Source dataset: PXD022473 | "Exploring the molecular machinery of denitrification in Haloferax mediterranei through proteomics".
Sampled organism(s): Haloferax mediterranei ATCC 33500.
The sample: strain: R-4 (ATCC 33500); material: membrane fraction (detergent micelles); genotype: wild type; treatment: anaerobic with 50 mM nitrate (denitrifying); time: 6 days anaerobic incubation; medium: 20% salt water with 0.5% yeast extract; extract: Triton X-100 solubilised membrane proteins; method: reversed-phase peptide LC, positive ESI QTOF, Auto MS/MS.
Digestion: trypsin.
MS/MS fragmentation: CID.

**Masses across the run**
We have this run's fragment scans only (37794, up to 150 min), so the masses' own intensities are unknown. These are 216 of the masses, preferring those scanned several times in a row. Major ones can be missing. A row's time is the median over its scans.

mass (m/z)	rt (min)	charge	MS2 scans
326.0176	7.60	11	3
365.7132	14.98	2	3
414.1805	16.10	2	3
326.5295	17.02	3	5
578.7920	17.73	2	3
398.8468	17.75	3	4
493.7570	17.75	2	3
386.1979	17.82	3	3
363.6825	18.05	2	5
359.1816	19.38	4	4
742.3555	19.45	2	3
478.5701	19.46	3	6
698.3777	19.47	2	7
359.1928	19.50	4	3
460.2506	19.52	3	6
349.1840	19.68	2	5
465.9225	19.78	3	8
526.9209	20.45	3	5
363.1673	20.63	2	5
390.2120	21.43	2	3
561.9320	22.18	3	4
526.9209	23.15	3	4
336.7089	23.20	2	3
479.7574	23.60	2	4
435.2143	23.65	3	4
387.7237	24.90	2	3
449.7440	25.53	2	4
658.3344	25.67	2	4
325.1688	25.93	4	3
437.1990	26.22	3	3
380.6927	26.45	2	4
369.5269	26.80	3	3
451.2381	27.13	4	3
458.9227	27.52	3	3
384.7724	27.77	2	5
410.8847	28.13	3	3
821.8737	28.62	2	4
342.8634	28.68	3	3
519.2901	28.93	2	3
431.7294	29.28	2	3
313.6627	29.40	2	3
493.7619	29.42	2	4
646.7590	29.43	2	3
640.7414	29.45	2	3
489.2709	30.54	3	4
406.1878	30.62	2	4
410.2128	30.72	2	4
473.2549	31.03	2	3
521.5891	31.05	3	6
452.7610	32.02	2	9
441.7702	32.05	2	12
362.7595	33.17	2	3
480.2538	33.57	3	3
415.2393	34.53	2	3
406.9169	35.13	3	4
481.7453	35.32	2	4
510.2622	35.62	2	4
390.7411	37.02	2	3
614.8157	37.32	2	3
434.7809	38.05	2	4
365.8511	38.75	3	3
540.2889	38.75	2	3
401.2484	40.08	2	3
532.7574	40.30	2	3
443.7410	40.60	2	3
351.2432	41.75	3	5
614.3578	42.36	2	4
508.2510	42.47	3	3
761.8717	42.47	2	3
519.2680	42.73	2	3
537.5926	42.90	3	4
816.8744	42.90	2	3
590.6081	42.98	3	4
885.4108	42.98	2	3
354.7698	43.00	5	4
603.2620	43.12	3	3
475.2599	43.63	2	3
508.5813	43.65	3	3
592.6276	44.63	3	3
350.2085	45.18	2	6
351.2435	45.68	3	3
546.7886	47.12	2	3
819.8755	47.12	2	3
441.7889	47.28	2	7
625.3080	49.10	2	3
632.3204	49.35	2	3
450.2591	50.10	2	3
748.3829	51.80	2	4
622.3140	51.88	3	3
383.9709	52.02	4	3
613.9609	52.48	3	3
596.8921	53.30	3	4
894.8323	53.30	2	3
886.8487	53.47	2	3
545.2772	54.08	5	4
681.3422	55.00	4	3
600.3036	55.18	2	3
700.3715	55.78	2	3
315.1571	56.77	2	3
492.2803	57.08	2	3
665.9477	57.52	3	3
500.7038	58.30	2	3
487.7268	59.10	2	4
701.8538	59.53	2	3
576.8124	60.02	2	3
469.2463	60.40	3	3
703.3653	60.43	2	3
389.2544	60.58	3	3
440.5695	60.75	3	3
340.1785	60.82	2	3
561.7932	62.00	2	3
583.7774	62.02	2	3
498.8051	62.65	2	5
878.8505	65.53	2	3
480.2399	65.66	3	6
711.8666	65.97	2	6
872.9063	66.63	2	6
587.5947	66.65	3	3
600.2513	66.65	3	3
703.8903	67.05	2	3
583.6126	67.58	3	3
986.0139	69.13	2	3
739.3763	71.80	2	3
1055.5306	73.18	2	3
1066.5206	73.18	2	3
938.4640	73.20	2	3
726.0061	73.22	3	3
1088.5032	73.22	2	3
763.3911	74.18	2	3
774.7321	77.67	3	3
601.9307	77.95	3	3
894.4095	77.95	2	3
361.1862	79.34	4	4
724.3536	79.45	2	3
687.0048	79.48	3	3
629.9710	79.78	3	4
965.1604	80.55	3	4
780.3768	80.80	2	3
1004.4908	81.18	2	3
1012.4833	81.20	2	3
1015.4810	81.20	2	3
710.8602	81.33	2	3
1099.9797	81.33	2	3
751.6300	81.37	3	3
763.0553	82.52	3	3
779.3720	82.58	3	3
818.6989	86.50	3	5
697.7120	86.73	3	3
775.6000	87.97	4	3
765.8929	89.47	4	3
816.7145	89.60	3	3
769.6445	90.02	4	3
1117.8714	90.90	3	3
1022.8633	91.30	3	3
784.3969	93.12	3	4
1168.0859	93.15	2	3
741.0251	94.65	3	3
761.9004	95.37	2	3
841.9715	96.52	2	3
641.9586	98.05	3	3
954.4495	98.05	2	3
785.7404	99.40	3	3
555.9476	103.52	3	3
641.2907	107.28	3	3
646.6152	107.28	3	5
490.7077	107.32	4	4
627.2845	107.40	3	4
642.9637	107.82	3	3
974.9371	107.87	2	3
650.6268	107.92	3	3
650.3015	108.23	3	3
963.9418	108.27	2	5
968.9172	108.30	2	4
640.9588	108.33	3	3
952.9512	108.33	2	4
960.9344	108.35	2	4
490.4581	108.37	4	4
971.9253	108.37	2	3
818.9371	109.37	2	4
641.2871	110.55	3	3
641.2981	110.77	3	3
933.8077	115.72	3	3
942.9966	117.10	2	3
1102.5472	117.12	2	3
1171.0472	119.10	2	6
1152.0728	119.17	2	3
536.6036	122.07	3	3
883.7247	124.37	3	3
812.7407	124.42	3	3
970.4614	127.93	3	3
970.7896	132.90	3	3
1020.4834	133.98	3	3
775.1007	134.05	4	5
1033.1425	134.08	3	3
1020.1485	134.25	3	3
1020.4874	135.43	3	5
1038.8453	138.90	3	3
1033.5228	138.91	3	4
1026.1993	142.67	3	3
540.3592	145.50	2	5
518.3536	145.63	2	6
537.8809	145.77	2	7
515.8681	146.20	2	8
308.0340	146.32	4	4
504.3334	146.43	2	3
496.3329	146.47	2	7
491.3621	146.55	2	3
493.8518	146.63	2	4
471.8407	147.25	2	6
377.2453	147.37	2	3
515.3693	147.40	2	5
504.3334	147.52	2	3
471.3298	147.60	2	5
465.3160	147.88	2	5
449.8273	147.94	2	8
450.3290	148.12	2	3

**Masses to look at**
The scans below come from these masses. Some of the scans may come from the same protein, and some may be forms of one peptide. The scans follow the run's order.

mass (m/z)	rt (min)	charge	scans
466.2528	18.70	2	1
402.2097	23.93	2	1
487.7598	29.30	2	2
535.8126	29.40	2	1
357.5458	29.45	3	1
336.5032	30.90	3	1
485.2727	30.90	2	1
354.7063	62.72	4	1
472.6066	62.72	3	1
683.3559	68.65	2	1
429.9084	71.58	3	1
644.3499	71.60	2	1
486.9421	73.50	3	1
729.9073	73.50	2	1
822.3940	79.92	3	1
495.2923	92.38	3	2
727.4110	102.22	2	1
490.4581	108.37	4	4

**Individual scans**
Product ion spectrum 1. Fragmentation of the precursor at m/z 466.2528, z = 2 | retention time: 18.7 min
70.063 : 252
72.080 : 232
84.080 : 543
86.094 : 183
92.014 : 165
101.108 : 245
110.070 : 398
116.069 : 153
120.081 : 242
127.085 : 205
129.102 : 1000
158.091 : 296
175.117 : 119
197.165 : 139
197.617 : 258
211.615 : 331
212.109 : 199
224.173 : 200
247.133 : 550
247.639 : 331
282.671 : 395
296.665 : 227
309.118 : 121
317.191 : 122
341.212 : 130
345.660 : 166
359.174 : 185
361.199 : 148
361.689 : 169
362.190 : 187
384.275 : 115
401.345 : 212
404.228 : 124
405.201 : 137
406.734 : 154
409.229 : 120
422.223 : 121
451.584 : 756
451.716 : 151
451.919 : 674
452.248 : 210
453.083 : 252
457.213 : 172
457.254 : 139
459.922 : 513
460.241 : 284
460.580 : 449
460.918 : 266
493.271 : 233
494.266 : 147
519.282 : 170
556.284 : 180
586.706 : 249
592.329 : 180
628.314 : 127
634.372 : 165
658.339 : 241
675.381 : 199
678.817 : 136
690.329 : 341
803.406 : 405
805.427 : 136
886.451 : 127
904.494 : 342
Likeliest peptide: KISPAEMR (prob. 90%)
Protein: 2-oxo acid dehydrogenase subunit E2 (pdhC, I3R8Q8)
Peaks accounted for:
ion	m/z
imm P	70.06
imm K-NH3	84.08
imm L/I	86.09
a1	101.11
y1-NH3	158.09
y1	175.12
b2-H2O	224.17
y6 2+	345.66
parent-H2O 2+	457.25
y6	690.33
y7	803.41

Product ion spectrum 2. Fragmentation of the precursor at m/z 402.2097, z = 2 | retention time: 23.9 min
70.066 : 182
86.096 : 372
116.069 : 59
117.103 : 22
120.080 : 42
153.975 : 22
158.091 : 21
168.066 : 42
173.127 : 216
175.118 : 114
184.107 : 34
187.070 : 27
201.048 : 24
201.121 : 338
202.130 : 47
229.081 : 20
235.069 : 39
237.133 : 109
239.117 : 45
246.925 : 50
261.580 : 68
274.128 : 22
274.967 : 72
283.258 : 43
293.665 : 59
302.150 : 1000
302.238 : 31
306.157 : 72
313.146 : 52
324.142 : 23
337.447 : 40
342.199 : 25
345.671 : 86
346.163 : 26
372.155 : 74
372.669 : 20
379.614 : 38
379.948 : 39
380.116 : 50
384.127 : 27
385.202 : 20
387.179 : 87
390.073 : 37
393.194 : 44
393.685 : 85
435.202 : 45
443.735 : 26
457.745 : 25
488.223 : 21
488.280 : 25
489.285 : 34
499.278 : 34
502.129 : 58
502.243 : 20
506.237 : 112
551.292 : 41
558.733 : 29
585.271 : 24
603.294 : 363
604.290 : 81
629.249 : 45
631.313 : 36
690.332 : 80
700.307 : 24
Likeliest peptide: ISPAEMR (prob. 99%)
Protein: 2-oxo acid dehydrogenase subunit E2 (pdhC, I3R8Q8)
Peaks accounted for:
ion	m/z
imm P	70.07
imm L/I	86.10
y1-NH3	158.09
a2	173.13
y1	175.12
b2	201.12
y5 2+	302.15
y2	306.16
y6 2+	345.67
y3	435.20
y4-H2O	488.22
y4	506.24
y5-H2O	585.27
y5	603.29
y6	690.33

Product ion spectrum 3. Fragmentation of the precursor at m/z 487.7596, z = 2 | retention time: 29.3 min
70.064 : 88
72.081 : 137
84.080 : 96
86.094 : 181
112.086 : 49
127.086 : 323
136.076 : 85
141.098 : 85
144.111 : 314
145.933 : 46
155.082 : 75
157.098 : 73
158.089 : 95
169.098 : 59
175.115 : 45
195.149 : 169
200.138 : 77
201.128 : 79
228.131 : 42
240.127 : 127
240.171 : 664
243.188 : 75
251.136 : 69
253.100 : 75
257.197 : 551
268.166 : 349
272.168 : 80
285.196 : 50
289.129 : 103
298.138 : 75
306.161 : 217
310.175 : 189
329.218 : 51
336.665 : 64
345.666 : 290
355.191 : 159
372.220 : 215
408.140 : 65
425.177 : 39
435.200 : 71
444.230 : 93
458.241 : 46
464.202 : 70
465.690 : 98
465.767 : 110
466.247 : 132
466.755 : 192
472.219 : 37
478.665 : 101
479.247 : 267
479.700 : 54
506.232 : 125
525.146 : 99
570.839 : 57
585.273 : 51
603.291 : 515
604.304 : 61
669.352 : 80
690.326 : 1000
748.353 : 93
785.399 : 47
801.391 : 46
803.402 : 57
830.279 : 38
Relative to scan 1, the neutral mass is about 43.01 Da heavier. Recurring here: scan 1's y6, y6 2+ and y7.
Likeliest peptide: [+43.0058]-KISPAEMR (prob. 55%) or K[+43.0058]ISPAEMR (prob. 35%)
The peaks do not settle the modification site.
Protein: 2-oxo acid dehydrogenase subunit E2 (pdhC, I3R8Q8)
Peaks accounted for (top candidate):
ion	m/z
imm P	70.06
imm K-NH3	84.08
imm L/I	86.09
imm R-NH3	112.09
a1	144.11
internal-PA	169.10
a2	257.20
b2-NH3	268.17
b2	285.20
y2-NH3	289.13
internal-PAE	298.14
y2	306.16
y6-H2O 2+	336.67
y6 2+	345.67
b3-NH3	355.19
b3	372.22
y3	435.20
parent-NH3 2+	479.25
y4	506.23
y5-H2O	585.27
y5	603.29
b6	669.35
y6	690.33
y7-H2O	785.40
y7	803.40

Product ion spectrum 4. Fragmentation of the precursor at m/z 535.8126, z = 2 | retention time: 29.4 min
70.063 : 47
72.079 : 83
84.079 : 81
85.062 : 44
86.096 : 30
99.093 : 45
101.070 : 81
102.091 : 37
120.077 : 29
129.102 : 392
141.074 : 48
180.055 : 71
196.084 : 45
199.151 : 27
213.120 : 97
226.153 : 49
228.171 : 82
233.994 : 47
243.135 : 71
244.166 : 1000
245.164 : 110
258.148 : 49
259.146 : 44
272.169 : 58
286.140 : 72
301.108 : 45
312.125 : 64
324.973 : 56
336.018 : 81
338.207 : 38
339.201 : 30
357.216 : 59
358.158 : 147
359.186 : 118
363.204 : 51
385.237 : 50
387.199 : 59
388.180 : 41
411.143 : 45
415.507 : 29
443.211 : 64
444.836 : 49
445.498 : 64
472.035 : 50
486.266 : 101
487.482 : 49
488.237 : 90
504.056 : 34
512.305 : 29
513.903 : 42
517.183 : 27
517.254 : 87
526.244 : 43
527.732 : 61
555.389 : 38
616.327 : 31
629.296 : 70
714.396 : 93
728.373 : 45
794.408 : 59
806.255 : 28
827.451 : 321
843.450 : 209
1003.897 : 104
Likeliest peptide: VKELLEDPK (prob. 99%)
Protein: 2-oxo acid dehydrogenase subunit E2 (pdhC, I3R8Q8)
Peaks accounted for:
ion	m/z
imm P	70.06
imm V	72.08
imm L/I	86.10
y1-H2O	129.10
y2-H2O	226.15
b2	228.17
internal-EL	243.14
y2	244.17
b3-H2O	339.20
b3	357.22
y3	359.19
y8 2+	486.27
y4	488.24
y6	714.40
b7	827.45
y7	843.45

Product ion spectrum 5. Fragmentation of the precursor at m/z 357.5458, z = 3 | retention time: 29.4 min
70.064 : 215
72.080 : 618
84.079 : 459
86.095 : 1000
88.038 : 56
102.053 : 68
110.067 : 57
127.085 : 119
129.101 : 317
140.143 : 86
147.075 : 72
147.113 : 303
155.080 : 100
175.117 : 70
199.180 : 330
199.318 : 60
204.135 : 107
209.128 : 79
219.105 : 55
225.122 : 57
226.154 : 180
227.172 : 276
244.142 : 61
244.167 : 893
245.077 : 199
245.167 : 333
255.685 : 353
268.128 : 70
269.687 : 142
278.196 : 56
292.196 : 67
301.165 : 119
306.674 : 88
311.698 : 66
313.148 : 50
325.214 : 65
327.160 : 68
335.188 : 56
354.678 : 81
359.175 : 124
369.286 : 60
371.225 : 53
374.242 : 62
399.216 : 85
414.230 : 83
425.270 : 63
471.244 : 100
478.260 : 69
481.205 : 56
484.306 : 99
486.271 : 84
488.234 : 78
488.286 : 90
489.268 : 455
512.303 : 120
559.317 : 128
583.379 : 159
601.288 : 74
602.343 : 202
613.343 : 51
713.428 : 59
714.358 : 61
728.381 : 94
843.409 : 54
Same neutral mass as scan 4, at another charge and at about the same time. Shared peaks include scan 4's y2, y4 and y8 2+.
Likeliest peptide: VKELLEDPK (prob. 85%)
Protein: 2-oxo acid dehydrogenase subunit E2 (pdhC, I3R8Q8)
Peaks accounted for:
ion	m/z
imm P	70.06
imm V	72.08
imm K-NH3	84.08
imm L/I	86.10
imm D	88.04
y1-H2O	129.10
y1	147.11
y2-H2O	226.15
y2	244.17
y2 isotope	245.17
b5 2+	292.20
y5 2+	301.17
b7 2+	414.23
internal-LLED	471.24
y8 2+	486.27
y4	488.23
b5	583.38

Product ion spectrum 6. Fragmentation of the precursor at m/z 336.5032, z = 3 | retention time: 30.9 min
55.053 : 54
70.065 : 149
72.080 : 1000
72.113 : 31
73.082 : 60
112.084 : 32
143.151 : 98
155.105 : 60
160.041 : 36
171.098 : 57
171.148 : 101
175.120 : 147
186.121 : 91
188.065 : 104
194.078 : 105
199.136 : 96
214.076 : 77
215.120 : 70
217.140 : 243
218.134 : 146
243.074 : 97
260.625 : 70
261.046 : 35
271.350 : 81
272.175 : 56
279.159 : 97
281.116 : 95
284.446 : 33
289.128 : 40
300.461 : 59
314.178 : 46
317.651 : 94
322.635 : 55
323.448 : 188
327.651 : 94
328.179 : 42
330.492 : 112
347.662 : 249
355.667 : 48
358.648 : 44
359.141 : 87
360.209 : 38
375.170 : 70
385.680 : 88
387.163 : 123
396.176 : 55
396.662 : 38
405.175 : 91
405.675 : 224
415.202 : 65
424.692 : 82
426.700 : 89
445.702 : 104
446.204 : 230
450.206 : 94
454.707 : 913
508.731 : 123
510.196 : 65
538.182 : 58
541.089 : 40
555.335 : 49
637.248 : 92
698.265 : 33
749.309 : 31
Likeliest peptide: VVDGEVVPR plus a potassium ion in place of a proton (+37.956 Da), site not determined (prob. 90%)
Protein: 2-oxo acid dehydrogenase subunit E2 (pdhC, I3R8Q8)
Peaks accounted for:
ion	m/z
imm P	70.07
imm V	72.08
imm V isotope	73.08
imm R-NH3	112.08
a2	171.15
y3 2+	186.12
parent-H2O 3+	330.49
y6 2+	347.66
y7-NH3 2+	396.66
y7 2+	405.18
y8-H2O 2+	445.70
y8 2+	454.71
b5	538.18
b6	637.25

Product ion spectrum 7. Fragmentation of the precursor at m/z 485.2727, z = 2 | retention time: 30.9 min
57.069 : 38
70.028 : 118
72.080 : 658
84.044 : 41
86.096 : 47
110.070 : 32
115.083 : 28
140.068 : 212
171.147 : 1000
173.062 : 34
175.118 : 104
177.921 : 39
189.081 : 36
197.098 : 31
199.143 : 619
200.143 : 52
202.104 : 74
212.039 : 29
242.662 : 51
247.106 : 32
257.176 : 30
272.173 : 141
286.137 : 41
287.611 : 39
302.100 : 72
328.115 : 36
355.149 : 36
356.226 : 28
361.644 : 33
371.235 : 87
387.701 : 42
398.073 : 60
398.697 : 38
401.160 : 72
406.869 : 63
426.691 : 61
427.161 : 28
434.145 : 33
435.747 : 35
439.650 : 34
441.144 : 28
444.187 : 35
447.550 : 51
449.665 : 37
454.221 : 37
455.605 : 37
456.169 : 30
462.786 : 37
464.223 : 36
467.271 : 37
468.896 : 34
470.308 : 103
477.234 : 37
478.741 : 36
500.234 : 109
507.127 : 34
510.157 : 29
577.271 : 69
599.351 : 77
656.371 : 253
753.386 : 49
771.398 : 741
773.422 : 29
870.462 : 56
Likeliest peptide: VVDGEVVPR (prob. 99%)
Protein: 2-oxo acid dehydrogenase subunit E2 (pdhC, I3R8Q8)
Peaks accounted for:
ion	m/z
imm V	72.08
imm E-H2O	84.04
a2	171.15
y1	175.12
b2	199.14
y2	272.17
internal-GEV	286.14
y3	371.24
y4	470.31
b5	500.23
y5	599.35
y6	656.37
y7-H2O	753.39
y7	771.40
y8	870.46

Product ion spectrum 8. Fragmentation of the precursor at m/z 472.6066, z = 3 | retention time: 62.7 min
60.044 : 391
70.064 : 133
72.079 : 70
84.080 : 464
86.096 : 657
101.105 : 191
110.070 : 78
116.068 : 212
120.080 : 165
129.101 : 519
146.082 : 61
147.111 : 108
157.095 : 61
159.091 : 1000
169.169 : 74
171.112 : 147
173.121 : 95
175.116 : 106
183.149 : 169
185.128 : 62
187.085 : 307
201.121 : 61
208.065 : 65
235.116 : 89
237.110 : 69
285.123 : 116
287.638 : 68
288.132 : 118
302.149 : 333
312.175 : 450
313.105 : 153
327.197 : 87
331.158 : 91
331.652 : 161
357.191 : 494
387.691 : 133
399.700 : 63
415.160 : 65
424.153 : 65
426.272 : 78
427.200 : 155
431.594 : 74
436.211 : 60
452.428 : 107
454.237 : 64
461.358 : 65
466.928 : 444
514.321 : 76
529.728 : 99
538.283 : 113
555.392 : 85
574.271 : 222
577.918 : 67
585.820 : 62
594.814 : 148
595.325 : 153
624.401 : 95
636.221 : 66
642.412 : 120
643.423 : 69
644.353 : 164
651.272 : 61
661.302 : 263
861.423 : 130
Likeliest peptide: KVLTLSLSFDHR (prob. 99%)
Protein: 2-oxo acid dehydrogenase subunit E2 (pdhC, I3R8Q8)
Peaks accounted for:
ion	m/z
imm S	60.04
imm V	72.08
imm K-NH3	84.08
imm L/I	86.10
a1	101.11
imm H	110.07
imm F	120.08
y1	175.12
y4 2+	287.64
y2	312.18
y5 2+	331.16
y6 2+	387.69
y3	427.20
parent-NH3 3+	466.93
y9 2+	538.28
b5	555.39
y4	574.27
y10-H2O 2+	585.82
y10 2+	594.81
b6-H2O	624.40
b6	642.41
y11 2+	644.35
y5	661.30
y7	861.42

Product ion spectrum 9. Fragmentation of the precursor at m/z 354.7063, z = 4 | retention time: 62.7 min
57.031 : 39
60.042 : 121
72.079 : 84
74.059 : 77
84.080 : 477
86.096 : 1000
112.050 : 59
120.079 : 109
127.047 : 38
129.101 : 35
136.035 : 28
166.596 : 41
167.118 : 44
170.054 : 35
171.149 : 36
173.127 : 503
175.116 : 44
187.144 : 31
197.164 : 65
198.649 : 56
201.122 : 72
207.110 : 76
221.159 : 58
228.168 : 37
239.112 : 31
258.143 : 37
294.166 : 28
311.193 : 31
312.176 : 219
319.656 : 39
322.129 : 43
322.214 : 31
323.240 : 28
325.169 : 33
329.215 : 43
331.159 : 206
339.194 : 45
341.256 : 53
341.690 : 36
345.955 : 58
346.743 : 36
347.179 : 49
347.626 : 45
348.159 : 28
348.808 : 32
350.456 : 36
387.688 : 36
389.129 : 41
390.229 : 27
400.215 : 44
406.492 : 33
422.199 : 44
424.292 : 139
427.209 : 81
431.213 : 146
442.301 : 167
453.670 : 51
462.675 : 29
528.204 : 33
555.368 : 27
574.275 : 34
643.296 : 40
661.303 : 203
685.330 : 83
Same neutral mass as scan 8, at another charge and at about the same time. The peaks in common include scan 8's y1, y2, y3, y4, y5 and y5 2+.
Likeliest peptide: KVLTLSLSFDHR (prob. 99%)
Protein: 2-oxo acid dehydrogenase subunit E2 (pdhC, I3R8Q8)
Peaks accounted for:
ion	m/z
imm V	72.08
imm T	74.06
imm K-NH3	84.08
imm L/I	86.10
imm F	120.08
internal-LS-CO	173.13
y1	175.12
internal-LS	201.12
b2	228.17
y2-H2O	294.17
y2	312.18
b3-H2O	323.24
y5 2+	331.16
b3	341.26
b4-H2O	424.29
y3	427.21
y7 2+	431.21
b4	442.30
y4	574.28
y5-H2O	643.30
y5	661.30

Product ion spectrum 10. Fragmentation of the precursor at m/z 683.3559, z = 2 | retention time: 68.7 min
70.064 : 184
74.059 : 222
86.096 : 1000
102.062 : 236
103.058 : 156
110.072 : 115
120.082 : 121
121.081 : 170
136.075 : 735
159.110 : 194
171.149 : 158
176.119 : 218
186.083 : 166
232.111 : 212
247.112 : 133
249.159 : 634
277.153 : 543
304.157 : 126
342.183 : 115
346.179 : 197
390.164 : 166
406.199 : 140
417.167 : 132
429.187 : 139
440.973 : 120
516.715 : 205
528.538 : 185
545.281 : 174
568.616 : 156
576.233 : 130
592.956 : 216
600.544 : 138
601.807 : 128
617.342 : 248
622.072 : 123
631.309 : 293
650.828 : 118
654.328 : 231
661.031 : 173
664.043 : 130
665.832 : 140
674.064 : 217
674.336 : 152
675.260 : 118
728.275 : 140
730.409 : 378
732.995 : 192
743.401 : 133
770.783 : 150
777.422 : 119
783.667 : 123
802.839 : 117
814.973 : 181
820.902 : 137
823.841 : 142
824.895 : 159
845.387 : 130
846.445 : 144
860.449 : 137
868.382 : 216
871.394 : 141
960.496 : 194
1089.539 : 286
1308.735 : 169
Likeliest peptide: YLETELAEELR (prob. 90%)
Protein: Aspartate kinase (HFX_2341, I3R718)
Peaks accounted for:
ion	m/z
imm T	74.06
imm L/I	86.10
imm Y	136.08
a2	249.16
b2	277.15
b3	406.20
y9 2+	545.28
y10 2+	601.81
parent-H2O 2+	674.34
y6	730.41
y8	960.50
y9	1089.54

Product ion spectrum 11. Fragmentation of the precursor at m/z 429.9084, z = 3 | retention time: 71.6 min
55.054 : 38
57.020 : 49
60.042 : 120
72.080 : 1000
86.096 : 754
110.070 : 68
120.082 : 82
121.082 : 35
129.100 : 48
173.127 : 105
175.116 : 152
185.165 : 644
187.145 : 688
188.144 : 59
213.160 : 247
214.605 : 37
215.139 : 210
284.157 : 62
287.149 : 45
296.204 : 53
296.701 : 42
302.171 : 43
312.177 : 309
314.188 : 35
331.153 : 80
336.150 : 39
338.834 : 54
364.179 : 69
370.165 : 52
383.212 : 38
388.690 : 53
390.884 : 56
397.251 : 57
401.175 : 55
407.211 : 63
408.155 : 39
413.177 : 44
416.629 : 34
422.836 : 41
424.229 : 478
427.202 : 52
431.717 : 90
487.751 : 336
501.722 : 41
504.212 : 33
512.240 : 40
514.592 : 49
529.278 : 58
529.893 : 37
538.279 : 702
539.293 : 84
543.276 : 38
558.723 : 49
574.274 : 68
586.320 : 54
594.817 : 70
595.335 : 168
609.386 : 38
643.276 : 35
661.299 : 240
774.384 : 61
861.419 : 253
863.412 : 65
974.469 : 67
Relative to scan 9, the neutral mass is about 128.09 Da lighter. The peaks in common include that scan's y1, y2, y3, y4, y5 and y5 2+. Shifted by that mass: that scan's b3 to 213.16 (b2 here).
Likeliest peptide: VLTLSLSFDHR (prob. 99%)
Protein: 2-oxo acid dehydrogenase subunit E2 (pdhC, I3R8Q8)
Peaks accounted for:
ion	m/z
imm V	72.08
imm L/I	86.10
imm H	110.07
imm F	120.08
y1	175.12
a2	185.17
b2	213.16
internal-LT	215.14
internal-TLS-H2O	284.16
internal-TLS	302.17
y2	312.18
y5 2+	331.15
parent-NH3 3+	424.23
y3	427.20
y8 2+	487.75
y9-H2O 2+	529.28
y9 2+	538.28
y4	574.27
y10 2+	594.82
b6-H2O	609.39
y5	661.30
y6	774.38
y7	861.42

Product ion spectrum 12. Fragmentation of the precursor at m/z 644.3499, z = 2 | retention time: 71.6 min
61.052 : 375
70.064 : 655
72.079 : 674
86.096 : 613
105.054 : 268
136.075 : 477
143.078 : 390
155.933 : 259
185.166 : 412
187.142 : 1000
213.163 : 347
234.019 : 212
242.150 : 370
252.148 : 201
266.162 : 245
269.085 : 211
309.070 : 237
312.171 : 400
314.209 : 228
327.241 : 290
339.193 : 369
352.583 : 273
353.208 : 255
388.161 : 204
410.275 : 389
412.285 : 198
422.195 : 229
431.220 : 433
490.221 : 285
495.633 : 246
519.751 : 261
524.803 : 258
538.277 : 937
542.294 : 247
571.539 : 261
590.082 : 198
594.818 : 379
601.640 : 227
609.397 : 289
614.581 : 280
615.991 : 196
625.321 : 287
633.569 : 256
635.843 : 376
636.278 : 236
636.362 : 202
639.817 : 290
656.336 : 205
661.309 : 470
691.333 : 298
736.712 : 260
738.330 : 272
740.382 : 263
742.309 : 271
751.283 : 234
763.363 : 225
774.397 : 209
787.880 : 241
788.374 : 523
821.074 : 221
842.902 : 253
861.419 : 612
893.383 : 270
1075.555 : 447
The same neutral mass as scan 11, in a different charge state and at about the same time. Recurring here: that scan's b2, y5, y6, y7, y9 2+ and y10 2+.
Likeliest peptide: VLTLSLSFDHR (prob. 90%)
Protein: 2-oxo acid dehydrogenase subunit E2 (pdhC, I3R8Q8)
Peaks accounted for:
ion	m/z
imm V	72.08
imm L/I	86.10
a2	185.17
b2	213.16
b3	314.21
y7 2+	431.22
y9 2+	538.28
y10 2+	594.82
b6-H2O	609.40
parent-NH3 2+	635.84
y5	661.31
y6	774.40
y7	861.42
y9	1075.56

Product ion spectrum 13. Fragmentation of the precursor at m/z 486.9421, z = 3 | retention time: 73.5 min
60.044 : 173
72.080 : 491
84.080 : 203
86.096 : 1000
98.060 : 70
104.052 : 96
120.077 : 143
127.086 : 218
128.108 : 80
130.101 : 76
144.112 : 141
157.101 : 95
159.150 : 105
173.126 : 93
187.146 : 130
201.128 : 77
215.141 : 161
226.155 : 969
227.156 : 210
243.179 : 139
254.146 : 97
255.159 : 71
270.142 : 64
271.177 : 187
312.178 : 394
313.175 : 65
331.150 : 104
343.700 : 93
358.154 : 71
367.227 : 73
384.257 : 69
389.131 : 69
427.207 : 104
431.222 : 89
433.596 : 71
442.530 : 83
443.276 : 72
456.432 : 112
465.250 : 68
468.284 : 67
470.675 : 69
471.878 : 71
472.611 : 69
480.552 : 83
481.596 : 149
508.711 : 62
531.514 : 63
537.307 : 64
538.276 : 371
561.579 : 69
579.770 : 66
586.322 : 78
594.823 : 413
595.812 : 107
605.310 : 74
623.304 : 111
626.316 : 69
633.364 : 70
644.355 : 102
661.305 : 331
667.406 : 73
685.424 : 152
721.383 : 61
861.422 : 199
Compared with scan 8, this peptide measures about 43.01 Da heavier. The peaks in common include that scan's y2, y3, y5, y5 2+, y7, y9 2+, y10 2+ and y11 2+. Shifted by that mass: scan 8's b6 to 685.42.
Likeliest peptide: K[+43.0058]VLTLSLSFDHR (prob. 75%) or [+43.0058]-KVLTLSLSFDHR (prob. 15%)
The peaks do not settle the modification site.
Protein: 2-oxo acid dehydrogenase subunit E2 (pdhC, I3R8Q8)
Peaks accounted for (top candidate):
ion	m/z
imm S	60.04
imm V	72.08
imm L/I	86.10
b2-H2O 2+	127.09
a1	144.11
a2	243.18
b2-NH3	254.15
b2	271.18
y2	312.18
y5 2+	331.15
b3-NH3	367.23
b3	384.26
y3	427.21
y7 2+	431.22
b8 2+	443.28
b4-NH3	468.28
y9 2+	538.28
y10 2+	594.82
y11 2+	644.36
y5	661.31
b6-H2O	667.41
b6	685.42
y7	861.42

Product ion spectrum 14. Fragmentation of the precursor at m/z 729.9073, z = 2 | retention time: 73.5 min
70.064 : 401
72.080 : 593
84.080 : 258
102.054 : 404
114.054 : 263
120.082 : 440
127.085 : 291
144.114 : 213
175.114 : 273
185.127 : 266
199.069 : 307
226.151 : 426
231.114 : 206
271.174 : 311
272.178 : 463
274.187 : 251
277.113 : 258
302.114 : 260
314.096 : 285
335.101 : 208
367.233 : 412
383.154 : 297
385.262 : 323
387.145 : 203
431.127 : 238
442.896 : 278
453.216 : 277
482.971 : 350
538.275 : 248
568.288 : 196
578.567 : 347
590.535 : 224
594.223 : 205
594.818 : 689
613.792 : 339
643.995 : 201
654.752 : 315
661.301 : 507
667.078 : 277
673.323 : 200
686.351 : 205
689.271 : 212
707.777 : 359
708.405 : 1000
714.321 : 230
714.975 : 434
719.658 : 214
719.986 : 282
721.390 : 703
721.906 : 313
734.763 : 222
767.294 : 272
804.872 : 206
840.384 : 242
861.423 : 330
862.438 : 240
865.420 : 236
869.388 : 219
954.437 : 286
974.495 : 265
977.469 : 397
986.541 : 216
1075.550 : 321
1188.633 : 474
Likeliest peptide: K[+43.0058]VLTLSLSFDHR (prob. 40%)
Protein: 2-oxo acid dehydrogenase subunit E2 (pdhC, I3R8Q8), if the peptide is right
Peaks accounted for:
ion	m/z
imm V	72.08
imm F	120.08
a1	144.11
y1	175.11
b2	271.17
b3-NH3	367.23
y9 2+	538.28
y10 2+	594.82
y5	661.30
parent-NH3 2+	721.39
y7	861.42
y8	974.50
y9	1075.55
y10	1188.63

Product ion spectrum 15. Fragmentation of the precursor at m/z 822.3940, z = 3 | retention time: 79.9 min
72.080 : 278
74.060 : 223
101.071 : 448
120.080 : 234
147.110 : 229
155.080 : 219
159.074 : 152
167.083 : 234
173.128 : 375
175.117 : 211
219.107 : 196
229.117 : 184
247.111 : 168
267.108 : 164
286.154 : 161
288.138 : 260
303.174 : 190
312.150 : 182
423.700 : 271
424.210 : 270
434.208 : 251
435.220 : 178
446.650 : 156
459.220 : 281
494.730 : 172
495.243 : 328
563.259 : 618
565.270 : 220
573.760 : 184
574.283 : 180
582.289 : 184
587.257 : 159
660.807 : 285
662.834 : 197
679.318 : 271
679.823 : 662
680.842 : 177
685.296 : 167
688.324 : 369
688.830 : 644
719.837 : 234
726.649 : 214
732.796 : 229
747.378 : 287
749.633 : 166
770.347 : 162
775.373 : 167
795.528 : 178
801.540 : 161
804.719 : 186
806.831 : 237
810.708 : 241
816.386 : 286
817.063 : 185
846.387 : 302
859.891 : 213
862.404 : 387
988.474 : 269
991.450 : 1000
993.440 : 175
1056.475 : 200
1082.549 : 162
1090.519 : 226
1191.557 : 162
Likeliest peptide: EVMGTSAVAAATGQTVEDALEMQR (prob. 75%)
Peaks accounted for:
ion	m/z
imm V	72.08
imm T	74.06
imm Q	101.07
y1	175.12
b2	229.12
y2-NH3	286.15
internal-VMG	288.14
y2	303.17
y4	563.26
b6-H2O	587.26
y12-H2O 2+	679.82
y12 2+	688.83
y6	747.38
b8	775.37
parent-H2O 3+	816.39
b9	846.39
y7	862.40
b11	988.47
y8	991.45
y9	1090.52
y10	1191.56

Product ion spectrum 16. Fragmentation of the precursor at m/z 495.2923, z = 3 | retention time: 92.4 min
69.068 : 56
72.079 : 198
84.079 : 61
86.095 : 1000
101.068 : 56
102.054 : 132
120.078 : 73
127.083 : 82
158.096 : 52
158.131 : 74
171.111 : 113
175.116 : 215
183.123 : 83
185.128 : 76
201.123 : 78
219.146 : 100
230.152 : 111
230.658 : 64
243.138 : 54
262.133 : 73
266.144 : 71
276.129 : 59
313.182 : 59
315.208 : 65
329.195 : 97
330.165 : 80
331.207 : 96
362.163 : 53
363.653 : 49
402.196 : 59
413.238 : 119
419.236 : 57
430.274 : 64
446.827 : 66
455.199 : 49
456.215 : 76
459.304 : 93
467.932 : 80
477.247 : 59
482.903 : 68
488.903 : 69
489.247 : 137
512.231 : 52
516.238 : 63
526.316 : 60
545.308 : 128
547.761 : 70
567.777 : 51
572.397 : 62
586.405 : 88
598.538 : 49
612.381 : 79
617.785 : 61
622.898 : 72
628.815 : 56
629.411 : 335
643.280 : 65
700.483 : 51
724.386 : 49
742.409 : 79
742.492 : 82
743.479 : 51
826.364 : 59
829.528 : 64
Likeliest peptide: no confident match

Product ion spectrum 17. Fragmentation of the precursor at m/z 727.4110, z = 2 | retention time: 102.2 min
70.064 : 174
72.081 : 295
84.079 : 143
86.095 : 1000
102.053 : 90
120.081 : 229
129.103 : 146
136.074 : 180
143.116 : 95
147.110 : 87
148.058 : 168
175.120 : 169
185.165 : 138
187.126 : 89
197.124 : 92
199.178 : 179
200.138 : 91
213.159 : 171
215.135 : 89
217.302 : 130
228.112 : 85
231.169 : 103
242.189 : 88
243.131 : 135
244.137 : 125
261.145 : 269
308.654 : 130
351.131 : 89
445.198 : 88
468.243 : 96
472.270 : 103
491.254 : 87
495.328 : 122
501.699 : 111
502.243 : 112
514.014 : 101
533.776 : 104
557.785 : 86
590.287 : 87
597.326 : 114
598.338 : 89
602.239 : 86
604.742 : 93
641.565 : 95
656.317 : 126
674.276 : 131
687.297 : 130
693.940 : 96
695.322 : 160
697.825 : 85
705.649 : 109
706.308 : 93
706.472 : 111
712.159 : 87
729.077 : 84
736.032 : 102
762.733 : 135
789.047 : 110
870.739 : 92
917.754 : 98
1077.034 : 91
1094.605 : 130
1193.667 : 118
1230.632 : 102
Likeliest peptide: ELLEDPK[+43.0058]LLVLE (prob. 40%)
Protein: 2-oxo acid dehydrogenase subunit E2 (pdhC, I3R8Q8), if the peptide is right
Peaks accounted for:
ion	m/z
imm P	70.06
imm V	72.08
imm L/I	86.10
a1	102.05
y1	148.06
a2	215.14
b2	243.13
y2	261.15
b8 2+	491.25
internal-PK[+43.0058]LL	495.33
b10 2+	597.33
b9	1094.61
b10	1193.67

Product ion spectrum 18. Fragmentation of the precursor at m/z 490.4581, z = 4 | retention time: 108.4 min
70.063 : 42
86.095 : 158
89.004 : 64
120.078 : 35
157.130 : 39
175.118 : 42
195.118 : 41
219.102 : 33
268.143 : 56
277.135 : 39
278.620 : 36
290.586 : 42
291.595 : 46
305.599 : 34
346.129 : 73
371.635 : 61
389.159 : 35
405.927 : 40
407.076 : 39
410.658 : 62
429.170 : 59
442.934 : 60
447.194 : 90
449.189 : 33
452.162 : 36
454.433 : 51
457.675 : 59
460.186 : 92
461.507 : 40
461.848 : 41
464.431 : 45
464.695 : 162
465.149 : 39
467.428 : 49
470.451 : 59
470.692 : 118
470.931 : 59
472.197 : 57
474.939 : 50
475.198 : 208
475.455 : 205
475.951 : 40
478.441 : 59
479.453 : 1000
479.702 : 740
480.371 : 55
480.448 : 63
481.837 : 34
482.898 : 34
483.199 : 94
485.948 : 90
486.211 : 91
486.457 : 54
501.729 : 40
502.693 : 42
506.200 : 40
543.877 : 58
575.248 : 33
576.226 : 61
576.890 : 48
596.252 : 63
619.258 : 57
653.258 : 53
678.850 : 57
Likeliest peptide: no peptide assigned

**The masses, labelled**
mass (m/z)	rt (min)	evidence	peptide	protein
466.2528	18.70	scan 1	KISPAEMR	pdhC
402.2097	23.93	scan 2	ISPAEMR	pdhC
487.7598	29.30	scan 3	[+43.0058]-KISPAEMR (site uncertain)	pdhC
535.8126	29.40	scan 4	VKELLEDPK	pdhC
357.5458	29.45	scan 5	VKELLEDPK	pdhC
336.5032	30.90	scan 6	VVDGEVVPR plus a potassium ion in place of a proton (+37.956 Da), site not determined	pdhC
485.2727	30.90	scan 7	VVDGEVVPR	pdhC
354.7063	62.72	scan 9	KVLTLSLSFDHR	pdhC
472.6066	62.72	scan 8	KVLTLSLSFDHR	pdhC
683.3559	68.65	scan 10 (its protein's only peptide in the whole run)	YLETELAEELR	Aspartate kinase (I3R718) (rests on one peptide)
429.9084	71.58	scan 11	VLTLSLSFDHR	pdhC
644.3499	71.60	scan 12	VLTLSLSFDHR	pdhC
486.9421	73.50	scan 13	K[+43.0058]VLTLSLSFDHR (site uncertain)	pdhC
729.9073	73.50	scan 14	K[+43.0058]VLTLSLSFDHR (only a guess)	pdhC, if the peptide is right
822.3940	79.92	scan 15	EVMGTSAVAAATGQTVEDALEMQR (uncertain)	-
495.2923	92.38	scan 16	unlabelled	-
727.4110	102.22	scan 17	ELLEDPK[+43.0058]LLVLE (only a guess)	pdhC, if the peptide is right
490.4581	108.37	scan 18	unlabelled	-

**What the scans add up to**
- Scans 1, 2, 3, 4, 5, 6, 7, 8, 9, 11, 12 and 13: 6 peptides of 2-oxo acid dehydrogenase subunit E2 (pdhC, I3R8Q8). These scans cover residues 406-413, 453-473 and 487-495 of its 500 residues. Scans 14 and 17 may belong here too.